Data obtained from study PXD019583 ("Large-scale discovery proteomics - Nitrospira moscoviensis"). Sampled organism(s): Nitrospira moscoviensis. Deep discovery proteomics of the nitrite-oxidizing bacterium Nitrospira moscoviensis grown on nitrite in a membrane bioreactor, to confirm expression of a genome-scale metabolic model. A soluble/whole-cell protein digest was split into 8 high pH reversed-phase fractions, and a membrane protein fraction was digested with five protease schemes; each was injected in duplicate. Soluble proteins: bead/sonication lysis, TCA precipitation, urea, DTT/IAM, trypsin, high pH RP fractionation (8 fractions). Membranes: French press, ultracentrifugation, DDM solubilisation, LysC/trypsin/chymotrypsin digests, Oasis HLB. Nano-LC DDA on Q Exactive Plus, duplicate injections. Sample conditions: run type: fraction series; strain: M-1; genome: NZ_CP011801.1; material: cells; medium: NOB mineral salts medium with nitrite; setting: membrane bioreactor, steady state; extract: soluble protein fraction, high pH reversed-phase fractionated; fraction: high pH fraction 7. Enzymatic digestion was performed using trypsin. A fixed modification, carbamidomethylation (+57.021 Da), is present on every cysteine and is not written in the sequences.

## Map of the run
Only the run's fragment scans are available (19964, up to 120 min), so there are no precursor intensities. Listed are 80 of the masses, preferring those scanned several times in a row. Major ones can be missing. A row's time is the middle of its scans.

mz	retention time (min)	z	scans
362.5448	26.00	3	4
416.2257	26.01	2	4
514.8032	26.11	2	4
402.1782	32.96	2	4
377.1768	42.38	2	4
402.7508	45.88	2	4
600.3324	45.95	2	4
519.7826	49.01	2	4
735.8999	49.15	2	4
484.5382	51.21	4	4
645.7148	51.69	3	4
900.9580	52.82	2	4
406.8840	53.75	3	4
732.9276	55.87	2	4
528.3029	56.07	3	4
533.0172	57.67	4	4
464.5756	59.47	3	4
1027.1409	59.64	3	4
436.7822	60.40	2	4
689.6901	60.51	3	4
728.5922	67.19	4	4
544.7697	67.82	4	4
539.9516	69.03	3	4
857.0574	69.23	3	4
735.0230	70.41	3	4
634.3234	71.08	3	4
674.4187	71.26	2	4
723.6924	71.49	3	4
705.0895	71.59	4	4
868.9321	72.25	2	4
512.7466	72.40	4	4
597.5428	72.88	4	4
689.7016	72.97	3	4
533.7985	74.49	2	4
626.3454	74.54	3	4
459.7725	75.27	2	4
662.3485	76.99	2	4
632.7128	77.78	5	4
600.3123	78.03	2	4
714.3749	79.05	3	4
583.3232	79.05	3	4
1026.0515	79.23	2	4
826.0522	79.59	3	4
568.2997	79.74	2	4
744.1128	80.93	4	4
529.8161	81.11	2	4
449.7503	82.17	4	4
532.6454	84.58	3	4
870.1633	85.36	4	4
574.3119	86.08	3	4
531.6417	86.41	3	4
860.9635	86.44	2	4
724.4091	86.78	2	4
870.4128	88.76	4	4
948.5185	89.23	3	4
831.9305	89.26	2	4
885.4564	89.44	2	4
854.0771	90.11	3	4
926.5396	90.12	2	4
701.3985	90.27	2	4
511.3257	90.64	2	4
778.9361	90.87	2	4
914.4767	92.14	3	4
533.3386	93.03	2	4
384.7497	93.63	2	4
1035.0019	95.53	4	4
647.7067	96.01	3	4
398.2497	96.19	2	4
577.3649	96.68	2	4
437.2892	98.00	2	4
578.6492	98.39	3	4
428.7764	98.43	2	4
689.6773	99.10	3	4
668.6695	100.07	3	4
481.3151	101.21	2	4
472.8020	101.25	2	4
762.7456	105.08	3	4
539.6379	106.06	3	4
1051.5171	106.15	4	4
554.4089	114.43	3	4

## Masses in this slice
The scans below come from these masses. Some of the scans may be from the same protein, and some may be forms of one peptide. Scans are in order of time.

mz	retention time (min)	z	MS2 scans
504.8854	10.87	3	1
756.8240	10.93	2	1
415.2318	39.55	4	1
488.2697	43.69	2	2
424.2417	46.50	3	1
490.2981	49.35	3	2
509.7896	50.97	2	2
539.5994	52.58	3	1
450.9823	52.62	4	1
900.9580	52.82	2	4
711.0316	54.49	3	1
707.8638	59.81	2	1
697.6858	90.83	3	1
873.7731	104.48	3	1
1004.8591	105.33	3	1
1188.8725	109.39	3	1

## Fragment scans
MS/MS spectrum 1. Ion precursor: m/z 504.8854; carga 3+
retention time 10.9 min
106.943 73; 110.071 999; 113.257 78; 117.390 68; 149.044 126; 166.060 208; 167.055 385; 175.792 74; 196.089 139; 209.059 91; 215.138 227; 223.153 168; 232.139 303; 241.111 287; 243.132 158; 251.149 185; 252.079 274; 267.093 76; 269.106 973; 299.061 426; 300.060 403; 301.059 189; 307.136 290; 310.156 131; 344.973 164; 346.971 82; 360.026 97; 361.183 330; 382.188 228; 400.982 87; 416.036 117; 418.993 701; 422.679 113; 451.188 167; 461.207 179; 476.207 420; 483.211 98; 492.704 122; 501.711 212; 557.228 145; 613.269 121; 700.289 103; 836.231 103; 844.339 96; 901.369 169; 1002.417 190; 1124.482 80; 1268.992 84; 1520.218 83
Ranking:
1. MHLETGGSSHDEGR | very strong
Peaks accounted for: 110.071 = Imm-H, 269.106 = b2, 476.207 = y4, 361.183 = y3, 232.139 = y2, 307.136 = y5++, 241.111 = a2, 382.188 = b3, 215.138 = internal LE-CO, 501.711 = y10++, 1002.417 = y10, 251.149 = internal HL, 461.207 = y13+++, 901.369 = y9, 223.153 = internal HL-CO, 451.188 = y9++, 243.132 = internal LE, 557.228 = y11-H2O++, 492.704 = y10-H2O++, 613.269 = y5, 422.679 = y8++, 700.289 = y6, 844.339 = y8

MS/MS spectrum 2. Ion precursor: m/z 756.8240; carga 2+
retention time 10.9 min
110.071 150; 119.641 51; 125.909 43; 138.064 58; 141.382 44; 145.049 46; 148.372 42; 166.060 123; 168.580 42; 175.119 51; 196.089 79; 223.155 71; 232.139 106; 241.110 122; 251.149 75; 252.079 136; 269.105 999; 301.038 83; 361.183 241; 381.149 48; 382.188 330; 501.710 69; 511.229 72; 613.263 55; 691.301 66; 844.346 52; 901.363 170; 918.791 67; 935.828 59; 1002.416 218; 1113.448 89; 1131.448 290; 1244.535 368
The same neutral mass as scan 1, at another charge and at about the same time. Shared peaks include that scan's b3, y2, y3, y5, y8, y9, y10 and y10++.
Ranking:
1. MHLETGGSSHDEGR | very strong
Peaks accounted for: 269.105 = b2, 1244.535 = y12, 382.188 = b3, 1131.448 = y11, 361.183 = y3, 1002.416 = y10, 901.363 = y9, 110.071 = Imm-H, 241.110 = a2, 232.139 = y2, 1113.448 = y11-H2O, 251.149 = internal HL, 511.229 = b4, 223.155 = internal HL-CO, 501.710 = y10++, 691.301 = y13++, 613.263 = y5, 844.346 = y8, 175.119 = y1

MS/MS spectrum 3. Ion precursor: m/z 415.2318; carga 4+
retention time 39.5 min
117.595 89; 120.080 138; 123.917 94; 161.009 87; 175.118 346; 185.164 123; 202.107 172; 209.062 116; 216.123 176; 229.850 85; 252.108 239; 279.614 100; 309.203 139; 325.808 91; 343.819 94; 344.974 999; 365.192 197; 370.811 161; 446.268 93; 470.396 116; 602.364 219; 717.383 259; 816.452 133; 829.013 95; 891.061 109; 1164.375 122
Ranking:
1. IGGHLVAGHVDGVGTIR | strong
Peaks accounted for: 175.118 = y1, 717.383 = y7, 252.108 = internal GGH, 602.364 = y6, 365.192 = b4, 816.452 = y8, 446.268 = y4

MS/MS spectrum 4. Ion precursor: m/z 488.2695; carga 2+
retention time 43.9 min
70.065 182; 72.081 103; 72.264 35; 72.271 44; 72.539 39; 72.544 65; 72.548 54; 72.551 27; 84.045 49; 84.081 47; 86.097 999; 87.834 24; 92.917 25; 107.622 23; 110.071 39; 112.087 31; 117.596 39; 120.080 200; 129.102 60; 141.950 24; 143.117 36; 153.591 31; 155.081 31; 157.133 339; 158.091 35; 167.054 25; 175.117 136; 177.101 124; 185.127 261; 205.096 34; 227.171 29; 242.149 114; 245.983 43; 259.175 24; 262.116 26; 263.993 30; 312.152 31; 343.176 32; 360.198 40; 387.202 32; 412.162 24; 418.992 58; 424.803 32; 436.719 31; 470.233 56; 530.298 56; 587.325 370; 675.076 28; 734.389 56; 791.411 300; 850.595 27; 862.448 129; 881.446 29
Ranking:
1. LAGFGGLGQR | very strong
Peaks accounted for: 86.097 = Imm-L/I, 587.325 = y6, 157.133 = a2, 791.411 = y8, 185.127 = b2, 120.080 = Imm-F, 175.117 = y1, 862.448 = y9, 177.101 = internal GF-CO, 242.149 = b3, 734.389 = y7, 530.298 = y5, 84.045 = Imm-Q-NH3, 360.198 = y3, 158.091 = y1-NH3, 205.096 = internal GF, 343.176 = y3-NH3, 112.087 = Imm-R-NH3, 262.116 = internal GFG

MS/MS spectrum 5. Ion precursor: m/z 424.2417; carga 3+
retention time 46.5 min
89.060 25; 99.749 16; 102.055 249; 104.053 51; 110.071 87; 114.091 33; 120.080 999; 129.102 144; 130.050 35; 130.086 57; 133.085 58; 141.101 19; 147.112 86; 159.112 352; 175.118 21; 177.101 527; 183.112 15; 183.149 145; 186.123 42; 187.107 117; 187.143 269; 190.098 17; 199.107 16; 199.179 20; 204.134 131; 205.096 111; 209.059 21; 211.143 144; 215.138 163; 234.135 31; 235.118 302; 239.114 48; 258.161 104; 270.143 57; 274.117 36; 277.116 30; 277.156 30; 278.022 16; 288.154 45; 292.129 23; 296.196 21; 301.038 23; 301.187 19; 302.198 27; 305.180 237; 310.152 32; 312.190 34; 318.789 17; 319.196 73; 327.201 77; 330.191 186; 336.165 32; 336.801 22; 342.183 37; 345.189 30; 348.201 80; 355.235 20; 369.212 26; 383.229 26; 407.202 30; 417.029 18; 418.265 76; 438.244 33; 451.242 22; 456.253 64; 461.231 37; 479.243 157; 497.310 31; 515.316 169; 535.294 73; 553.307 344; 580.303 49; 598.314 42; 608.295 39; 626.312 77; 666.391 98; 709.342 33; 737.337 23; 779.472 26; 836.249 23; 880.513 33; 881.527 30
Ranking:
1. GFSVTIIPHTAK | very strong
Peaks accounted for: 120.080 = Imm-F, 177.101 = a2, 553.307 = y5, 129.102 = y1-H2O, 205.096 = b2, 666.391 = y6, 110.071 = Imm-H, 147.112 = y1, 327.201 = y9+++, 319.196 = y3, 535.294 = y5-H2O, 456.253 = y4, 270.143 = internal SVT-H2O, 130.086 = y1-NH3, 288.154 = internal SVT, 274.117 = b3-H2O, 880.513 = y8, 438.244 = y4-H2O, 310.152 = internal HTA, 336.165 = internal PHT, 277.156 = y5++, 407.202 = internal PHTA, 779.472 = y7, 292.129 = b3, 301.187 = y3-H2O
Another precursor seems to contribute: HPIMFEPLTGK [z=3] - 204.134 = y2, 235.118 = b2, 305.180 = y3, 348.201 = b3, 418.265 = y4, 479.243 = b4, 515.316 = y5, 626.312 = b5

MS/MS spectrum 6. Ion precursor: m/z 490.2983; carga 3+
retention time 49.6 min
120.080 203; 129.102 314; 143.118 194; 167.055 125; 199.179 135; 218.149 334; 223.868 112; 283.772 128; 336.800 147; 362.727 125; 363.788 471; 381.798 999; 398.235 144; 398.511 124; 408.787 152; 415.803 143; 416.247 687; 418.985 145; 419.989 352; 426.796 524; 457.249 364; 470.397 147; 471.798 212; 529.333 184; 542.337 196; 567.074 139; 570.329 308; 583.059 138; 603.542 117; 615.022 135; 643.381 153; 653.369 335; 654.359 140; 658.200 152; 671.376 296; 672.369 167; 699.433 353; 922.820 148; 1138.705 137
Ranking:
1. RVGGSLTVGILPTAK | very strong
Peaks accounted for: 416.247 = y4, 457.249 = b5, 699.433 = y7, 653.369 = b7-H2O, 218.149 = y2, 129.102 = y1-H2O, 570.329 = b6, 671.376 = b7, 120.080 = b2-NH3++, 542.337 = a6, 529.333 = y5, 643.381 = a7, 398.235 = y4-H2O, 654.359 = b7-NH3

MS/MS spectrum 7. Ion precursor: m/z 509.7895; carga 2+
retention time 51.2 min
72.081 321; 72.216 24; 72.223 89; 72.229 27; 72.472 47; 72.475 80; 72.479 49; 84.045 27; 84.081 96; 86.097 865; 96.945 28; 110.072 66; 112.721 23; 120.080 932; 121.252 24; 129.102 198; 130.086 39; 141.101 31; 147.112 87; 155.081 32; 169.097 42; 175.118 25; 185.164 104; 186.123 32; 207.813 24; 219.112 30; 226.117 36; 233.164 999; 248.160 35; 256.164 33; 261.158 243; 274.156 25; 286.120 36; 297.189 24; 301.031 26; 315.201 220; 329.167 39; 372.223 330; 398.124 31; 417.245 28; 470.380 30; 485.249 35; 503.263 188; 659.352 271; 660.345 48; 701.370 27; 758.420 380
Ranking:
1. FIVGVMGPAK | very strong
Peaks accounted for: 233.164 = a2, 120.080 = Imm-F, 86.097 = Imm-L/I, 758.420 = y8, 372.223 = y4, 72.081 = Imm-V, 659.352 = y7, 261.158 = b2, 315.201 = y3, 129.102 = y1-H2O, 503.263 = y5, 84.081 = Imm-K-NH3, 147.112 = y1, 169.097 = internal PA, 130.086 = y1-NH3, 286.120 = internal MGP, 226.117 = internal GPA, 256.164 = internal VGV, 155.081 = internal GP, 141.101 = internal PA-CO, 417.245 = b4, 297.189 = y3-H2O

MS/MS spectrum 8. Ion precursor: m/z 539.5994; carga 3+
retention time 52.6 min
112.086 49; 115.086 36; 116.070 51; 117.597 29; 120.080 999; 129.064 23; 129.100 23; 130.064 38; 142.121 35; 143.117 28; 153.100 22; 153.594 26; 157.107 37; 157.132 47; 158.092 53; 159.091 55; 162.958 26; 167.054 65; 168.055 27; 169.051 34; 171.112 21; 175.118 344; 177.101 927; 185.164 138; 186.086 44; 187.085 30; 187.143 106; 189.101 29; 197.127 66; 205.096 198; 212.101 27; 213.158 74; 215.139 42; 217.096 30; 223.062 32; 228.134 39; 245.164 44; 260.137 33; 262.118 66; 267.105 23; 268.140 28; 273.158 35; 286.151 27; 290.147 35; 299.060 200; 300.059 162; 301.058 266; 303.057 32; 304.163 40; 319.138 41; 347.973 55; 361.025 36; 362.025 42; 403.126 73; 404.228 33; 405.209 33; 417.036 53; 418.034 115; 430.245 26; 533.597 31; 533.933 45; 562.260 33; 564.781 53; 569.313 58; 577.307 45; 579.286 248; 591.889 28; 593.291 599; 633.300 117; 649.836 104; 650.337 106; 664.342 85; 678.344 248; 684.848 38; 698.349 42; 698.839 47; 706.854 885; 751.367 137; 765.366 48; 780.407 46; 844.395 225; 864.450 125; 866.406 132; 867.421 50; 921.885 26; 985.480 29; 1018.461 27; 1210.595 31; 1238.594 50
Ranking:
1. GFGGLGQRPNPMTER | very strong
Peaks accounted for: 120.080 = Imm-F, 177.101 = a2, 706.854 = y13++, 593.291 = y10++, 175.118 = y1, 678.344 = y12++, 844.395 = y7, 205.096 = b2, 633.300 = y5, 650.337 = y11++ isotope, 649.836 = y11++, 262.118 = b3, 564.781 = y9++, 158.092 = y1-NH3, 112.086 = Imm-R-NH3, 533.933 = precursor-H2O+++ isotope, 186.086 = internal GQ, 319.138 = b4, 304.163 = y2, 228.134 = internal GGL, 157.107 = y1-H2O, 405.209 = y3, 533.597 = precursor-H2O+++, 187.085 = b2-H2O, 143.117 = internal GL-CO, 212.101 = internal PN, 286.151 = y2-H2O, 171.112 = internal GL

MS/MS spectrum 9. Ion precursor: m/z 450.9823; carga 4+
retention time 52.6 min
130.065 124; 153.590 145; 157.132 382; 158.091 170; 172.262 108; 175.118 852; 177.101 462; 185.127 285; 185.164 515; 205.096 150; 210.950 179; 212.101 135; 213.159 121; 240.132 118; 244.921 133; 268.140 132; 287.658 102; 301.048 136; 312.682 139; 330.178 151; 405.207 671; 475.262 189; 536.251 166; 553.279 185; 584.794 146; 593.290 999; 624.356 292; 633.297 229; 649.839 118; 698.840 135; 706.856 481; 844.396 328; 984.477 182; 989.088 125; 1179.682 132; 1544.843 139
Compared with scan 8, this peptide measures about 184.12 Da heavier. Shared peaks include that scan's y1, y3, y5, y7, y10++, y11++ and y13++.
Ranking:
1. LAGFGGLGQRPNPMTER | very strong
Peaks accounted for: 593.290 = y10++, 175.118 = y1, 405.207 = y3, 706.856 = y13++, 177.101 = internal GF-CO, 157.132 = a2, 844.396 = y7, 185.127 = b2, 633.297 = y5, 158.091 = y1-NH3, 536.251 = y4, 205.096 = internal GF, 212.101 = internal PN, 649.839 = y11++

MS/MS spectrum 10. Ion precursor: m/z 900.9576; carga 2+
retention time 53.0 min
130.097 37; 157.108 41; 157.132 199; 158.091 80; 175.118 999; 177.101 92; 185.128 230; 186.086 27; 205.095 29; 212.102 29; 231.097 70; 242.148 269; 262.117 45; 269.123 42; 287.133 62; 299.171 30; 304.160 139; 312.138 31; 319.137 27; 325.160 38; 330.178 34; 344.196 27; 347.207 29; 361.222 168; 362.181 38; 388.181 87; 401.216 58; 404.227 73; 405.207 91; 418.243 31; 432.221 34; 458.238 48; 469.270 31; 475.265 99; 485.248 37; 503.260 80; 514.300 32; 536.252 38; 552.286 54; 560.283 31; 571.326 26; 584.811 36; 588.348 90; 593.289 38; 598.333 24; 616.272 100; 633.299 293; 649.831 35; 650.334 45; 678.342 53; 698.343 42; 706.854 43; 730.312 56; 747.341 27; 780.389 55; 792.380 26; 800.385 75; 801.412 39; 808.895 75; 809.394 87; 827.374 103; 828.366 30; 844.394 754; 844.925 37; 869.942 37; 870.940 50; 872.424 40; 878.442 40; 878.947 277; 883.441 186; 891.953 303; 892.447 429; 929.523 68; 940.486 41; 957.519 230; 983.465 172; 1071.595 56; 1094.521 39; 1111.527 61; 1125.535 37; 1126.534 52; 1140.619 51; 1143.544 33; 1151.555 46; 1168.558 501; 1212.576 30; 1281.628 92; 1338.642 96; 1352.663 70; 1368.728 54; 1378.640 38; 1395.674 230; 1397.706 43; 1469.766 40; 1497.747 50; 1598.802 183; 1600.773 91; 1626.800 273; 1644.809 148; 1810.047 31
The same neutral mass as scan 9, in a different charge state and at about the same time. Recurring here: that scan's y1, y3, y4, y5, y7, y10++, y11++ and y13++.
Ranking:
1. LAGFGGLGQRPNPMTER | very strong
Peaks accounted for: 175.118 = y1, 844.394 = y7, 892.447 = precursor-NH3++, 891.953 = precursor-H2O++, 633.299 = y5, 1626.800 = b16, 242.148 = b3, 185.128 = b2, 957.519 = b10, 1395.674 = y13-NH3, 157.132 = a2, 1598.802 = a16, 983.465 = y8-NH3, 304.160 = y2, 827.374 = y7-NH3, 616.272 = y5-NH3, 475.265 = a6, 1338.642 = y12-NH3, 177.101 = internal GF-CO, 1281.628 = y11-NH3, 405.207 = y3, 809.394 = y15++ isotope, 388.181 = y3-NH3, 158.091 = y1-NH3, 503.260 = b6, 800.385 = y15-NH3++, 808.895 = y15++, 231.097 = internal TE, 929.523 = a10, 287.133 = y2-NH3, 1111.527 = y9-NH3, 730.312 = y6-NH3, 780.389 = y14++, 678.342 = y12++, 1497.747 = b15, 650.334 = y11++ isotope, 262.117 = internal GFG, 706.854 = y13++, 698.343 = y13-NH3++, 157.108 = y1-H2O, 1469.766 = a15, 536.252 = y4, 593.289 = y10++, 485.248 = b6-H2O, 584.811 = b12++, 649.831 = y11++, 299.171 = internal LGQ, 205.095 = internal GF, 212.102 = internal PN, 747.341 = y6, 186.086 = internal GQ, 319.137 = internal GFGG, 598.333 = b7-H2O

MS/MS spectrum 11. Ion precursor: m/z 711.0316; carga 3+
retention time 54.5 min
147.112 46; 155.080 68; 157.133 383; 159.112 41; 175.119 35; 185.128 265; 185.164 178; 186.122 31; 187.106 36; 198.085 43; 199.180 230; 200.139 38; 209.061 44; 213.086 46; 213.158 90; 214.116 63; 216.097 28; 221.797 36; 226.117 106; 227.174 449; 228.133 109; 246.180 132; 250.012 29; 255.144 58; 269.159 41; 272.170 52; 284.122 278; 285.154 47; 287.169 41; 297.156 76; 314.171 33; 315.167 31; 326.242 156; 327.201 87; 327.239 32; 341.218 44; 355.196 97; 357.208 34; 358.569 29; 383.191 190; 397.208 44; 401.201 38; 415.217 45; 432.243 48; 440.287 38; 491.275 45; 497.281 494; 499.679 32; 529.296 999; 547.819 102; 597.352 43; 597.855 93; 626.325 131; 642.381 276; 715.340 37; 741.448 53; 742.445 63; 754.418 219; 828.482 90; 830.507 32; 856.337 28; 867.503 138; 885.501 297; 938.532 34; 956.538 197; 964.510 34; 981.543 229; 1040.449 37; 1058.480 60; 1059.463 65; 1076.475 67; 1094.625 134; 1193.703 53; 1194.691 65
Ranking:
1. AIETNSGSTTGGVAGSVLPGEVK | very strong
Peaks accounted for: 529.296 = y5, 157.133 = a2, 885.501 = y9, 284.122 = internal PGE, 642.381 = y6, 185.128 = b2, 956.538 = y10, 383.191 = internal PGEV, 185.164 = internal VL-CO, 1094.625 = y12-H2O, 246.180 = y2, 228.133 = internal GVA, 213.158 = internal VL, 828.482 = y8, 155.080 = internal PG, 1076.475 = b12, 1059.463 = b12-NH3, 214.116 = internal GGV, 1058.480 = b12-H2O, 741.448 = y7, 432.243 = y4, 285.154 = internal GGVA, 147.112 = y1, 415.217 = b4, 397.208 = b4-H2O, 198.085 = internal TN-H2O, 159.112 = internal SV-CO, 187.106 = internal SV, 938.532 = y10-H2O, 357.208 = y3-H2O, 314.171 = b3, 315.167 = internal TGGV, 216.097 = internal TN
Another precursor seems to contribute: LLVLNLKEPGAPR [z=2] - 175.119 = y1, 227.174 = b2, 272.170 = y2, 326.242 = b3, 497.281 = y5, 626.325 = y6, 754.418 = y7, 867.503 = y8, 981.543 = y9, 1193.703 = y11

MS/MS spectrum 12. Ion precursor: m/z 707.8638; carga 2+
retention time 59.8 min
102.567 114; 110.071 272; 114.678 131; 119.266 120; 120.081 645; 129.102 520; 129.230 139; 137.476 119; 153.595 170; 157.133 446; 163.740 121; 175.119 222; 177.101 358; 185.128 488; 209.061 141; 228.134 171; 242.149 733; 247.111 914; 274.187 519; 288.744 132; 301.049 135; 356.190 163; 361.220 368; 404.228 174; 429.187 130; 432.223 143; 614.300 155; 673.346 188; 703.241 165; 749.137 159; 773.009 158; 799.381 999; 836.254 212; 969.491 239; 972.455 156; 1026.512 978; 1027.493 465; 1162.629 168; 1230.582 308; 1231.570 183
Relative to scan 10, the neutral mass is about 386.19 Da lighter. The peaks in common include that scan's b2 and b3. Moved by the same mass: that scan's y5 to 247.111 (y2 here).
Ranking:
1. LAGFGGLGQRPNPM | very strong
Peaks accounted for: 799.381 = y7, 1026.512 = y10, 247.111 = y2, 242.149 = b3, 120.081 = Imm-F, 185.128 = b2, 157.133 = a2, 969.491 = y9, 228.134 = internal GGL, 356.190 = internal GLGQ, 614.300 = y5

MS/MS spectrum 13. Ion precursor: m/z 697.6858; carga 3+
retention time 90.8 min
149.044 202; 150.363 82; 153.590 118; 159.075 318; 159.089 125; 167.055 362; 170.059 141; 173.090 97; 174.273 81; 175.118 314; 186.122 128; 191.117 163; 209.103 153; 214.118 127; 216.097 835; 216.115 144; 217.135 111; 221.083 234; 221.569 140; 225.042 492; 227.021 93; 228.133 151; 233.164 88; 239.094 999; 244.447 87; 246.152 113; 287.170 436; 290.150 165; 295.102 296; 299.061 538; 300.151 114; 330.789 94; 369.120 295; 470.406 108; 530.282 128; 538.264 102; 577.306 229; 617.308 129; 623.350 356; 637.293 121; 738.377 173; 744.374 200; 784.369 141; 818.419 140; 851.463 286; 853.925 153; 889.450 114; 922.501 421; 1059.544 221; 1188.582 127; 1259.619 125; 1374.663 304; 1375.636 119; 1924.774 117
Ranking:
1. TGGVAAFIDAEHALDLTYAR | very strong
Peaks accounted for: 216.097 = b3, 922.501 = y8, 623.350 = y5, 159.075 = b2, 175.118 = y1, 1374.663 = y12, 851.463 = y7, 1059.544 = y9, 744.374 = y13++, 738.377 = y6, 290.150 = internal AAF, 228.133 = internal GVA, 530.282 = y9++, 214.118 = internal GGV, 1188.582 = y10, 1259.619 = y11, 300.151 = internal IDA, 246.152 = y2

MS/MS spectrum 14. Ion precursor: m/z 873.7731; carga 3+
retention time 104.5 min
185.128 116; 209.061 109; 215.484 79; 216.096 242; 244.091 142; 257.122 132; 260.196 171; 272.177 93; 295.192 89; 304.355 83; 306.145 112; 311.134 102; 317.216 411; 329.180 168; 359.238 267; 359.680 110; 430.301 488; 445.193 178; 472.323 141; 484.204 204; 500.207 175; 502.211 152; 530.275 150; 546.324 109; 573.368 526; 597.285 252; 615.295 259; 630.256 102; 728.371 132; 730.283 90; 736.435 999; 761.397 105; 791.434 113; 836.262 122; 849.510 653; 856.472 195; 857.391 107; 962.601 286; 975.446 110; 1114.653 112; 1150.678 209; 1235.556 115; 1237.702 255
Ranking:
1. GDQQAFSQLYDQSSTLLYTLALR picked at isotope +1 | strong
Peaks accounted for: 736.435 = y6, 849.510 = y7, 573.368 = y5, 962.601 = y8, 359.238 = y3, 1237.702 = y11, 216.096 = internal SQ, 1150.678 = y10, 500.207 = b5, 329.180 = internal SQL, 244.091 = internal DQ, 472.323 = y4, 257.122 = internal QQ, 185.128 = internal LA, 306.145 = internal AFS, 975.446 = b9, 630.256 = b6-NH3

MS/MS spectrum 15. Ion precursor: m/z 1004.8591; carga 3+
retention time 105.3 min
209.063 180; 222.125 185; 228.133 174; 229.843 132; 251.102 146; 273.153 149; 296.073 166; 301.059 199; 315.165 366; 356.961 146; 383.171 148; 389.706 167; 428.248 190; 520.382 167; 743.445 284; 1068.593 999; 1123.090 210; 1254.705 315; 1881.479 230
Ranking:
1. SLNLEVISYLEQMTHSVPIDAEALLAR | weak
Peaks accounted for: 1068.593 = y10, 315.165 = b3, 1254.705 = y12, 743.445 = y7, 428.248 = b4, 228.133 = internal LN, 251.102 = internal SY

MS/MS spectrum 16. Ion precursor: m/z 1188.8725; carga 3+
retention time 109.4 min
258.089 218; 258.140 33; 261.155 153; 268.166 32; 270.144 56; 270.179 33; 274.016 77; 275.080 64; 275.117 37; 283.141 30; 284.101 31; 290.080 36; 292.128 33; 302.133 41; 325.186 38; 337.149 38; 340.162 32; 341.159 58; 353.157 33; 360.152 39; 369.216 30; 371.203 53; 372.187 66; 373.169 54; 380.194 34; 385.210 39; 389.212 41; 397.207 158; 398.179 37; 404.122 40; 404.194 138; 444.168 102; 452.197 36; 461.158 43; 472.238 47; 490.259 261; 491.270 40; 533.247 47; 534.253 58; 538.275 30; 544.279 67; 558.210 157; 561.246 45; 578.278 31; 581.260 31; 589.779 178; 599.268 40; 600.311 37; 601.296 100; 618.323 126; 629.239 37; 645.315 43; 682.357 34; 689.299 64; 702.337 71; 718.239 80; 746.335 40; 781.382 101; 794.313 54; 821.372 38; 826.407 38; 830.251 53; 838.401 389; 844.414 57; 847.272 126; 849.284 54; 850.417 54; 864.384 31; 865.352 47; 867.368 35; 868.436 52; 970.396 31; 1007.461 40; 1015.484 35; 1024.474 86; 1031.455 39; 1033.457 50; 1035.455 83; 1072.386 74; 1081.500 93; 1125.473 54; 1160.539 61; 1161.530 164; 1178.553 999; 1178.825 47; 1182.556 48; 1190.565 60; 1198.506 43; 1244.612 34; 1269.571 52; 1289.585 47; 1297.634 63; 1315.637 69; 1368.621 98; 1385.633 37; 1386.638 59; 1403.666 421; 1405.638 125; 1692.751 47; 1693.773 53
Ranking:
1. GIVDSPIGEFTGAAPCWNCEPQPGWGYQTQNK | strong
Peaks accounted for: 1178.553 = y10, 1403.666 = y12, 838.401 = y7, 490.259 = y4, 258.089 = internal PC, 589.779 = y10++, 1161.530 = y10-NH3, 397.207 = internal PIGE, 558.210 = internal PCWN, 261.155 = y2, 618.323 = y5, 444.168 = internal PCW, 781.382 = y6, 601.296 = y5-NH3, 1081.500 = y9, 1024.474 = y8, 718.239 = internal PCWNC, 702.337 = y12++, 1315.637 = b14, 372.187 = y3-NH3, 689.299 = internal PGWGYQ, 275.080 = internal NC, 1297.634 = b14-H2O, 1160.539 = y10-H2O, 1386.638 = y12-NH3, 341.159 = internal PGW, 1125.473 = y18++, 371.203 = y3-H2O, 868.436 = b9, 1692.751 = y14, 472.238 = b5, 1289.585 = y11-NH3, 561.246 = internal PGWGY, 461.158 = internal CWN, 302.133 = internal VDS, 389.212 = y3, 404.122 = internal NCE, 1007.461 = y8-NH3, 385.210 = b4, 821.372 = y7-NH3, 398.179 = internal PGWG, 600.311 = y5-H2O, 290.080 = internal CE, 1244.612 = b13, 380.194 = internal PQPG, 292.128 = internal YQ, 270.179 = b3, 268.166 = internal PIG, 283.141 = internal QPG

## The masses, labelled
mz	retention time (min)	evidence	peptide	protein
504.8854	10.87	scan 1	MHLETGGSSHDEGR	Uncharacterized protein (A0A0K2GB67)
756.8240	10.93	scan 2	MHLETGGSSHDEGR	Uncharacterized protein (A0A0K2GB67)
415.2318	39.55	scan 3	IGGHLVAGHVDGVGTIR	ribE
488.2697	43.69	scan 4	LAGFGGLGQR	Uncharacterized protein (A0A0K2GB67)
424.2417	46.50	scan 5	GFSVTIIPHTAK	ribE
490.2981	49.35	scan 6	RVGGSLTVGILPTAK	Cytochrome (A0A0K2GJR4)
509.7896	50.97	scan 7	FIVGVMGPAK	Cytochrome (A0A0K2GJR4)
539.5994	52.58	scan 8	GFGGLGQRPNPMTER	Uncharacterized protein (A0A0K2GB67)
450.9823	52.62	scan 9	LAGFGGLGQRPNPMTER	Uncharacterized protein (A0A0K2GB67)
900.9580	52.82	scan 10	LAGFGGLGQRPNPMTER	Uncharacterized protein (A0A0K2GB67)
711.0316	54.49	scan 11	AIETNSGSTTGGVAGSVLPGEVK	Uncharacterized protein (A0A0K2GB67)
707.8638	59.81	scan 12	LAGFGGLGQRPNPM	Uncharacterized protein (A0A0K2GB67)
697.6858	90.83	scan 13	TGGVAAFIDAEHALDLTYAR	recA
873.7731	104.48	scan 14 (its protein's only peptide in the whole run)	GDQQAFSQLYDQSSTLLYTLALR picked at isotope +1	Putative RNA polymerase sigma factor, sigma-24-like protein (A0A0K2GD37) (rests on one peptide)
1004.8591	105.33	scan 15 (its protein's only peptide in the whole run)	SLNLEVISYLEQMTHSVPIDAEALLAR (uncertain)	Antitoxin FitA-like ribbon-helix-helix domain-containing protein (A0A0K2GJU7), if the peptide is right (rests on one peptide)
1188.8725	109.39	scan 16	GIVDSPIGEFTGAAPCWNCEPQPGWGYQTQNK	Uncharacterized protein (A0A0K2GB67)

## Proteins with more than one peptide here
- Scans 1, 2, 4, 8, 9, 10, 11, 12 and 16: 7 peptides of Uncharacterized protein (NITMOv2_1768, A0A0K2GB67). These scans cover residues 83-96 and 160-231 of its 248 residues.
- Scans 3 and 5: 2 peptides of Riboflavin synthase (ribE, A0A0K2GFF9). These scans cover residues 93-109 and 154-165 of its 217 residues.
- Scans 6 and 7: 2 peptides of Cytochrome (NITMOv2_4827, A0A0K2GJR4). These scans cover residues 3-12 and 54-68 of its 180 residues.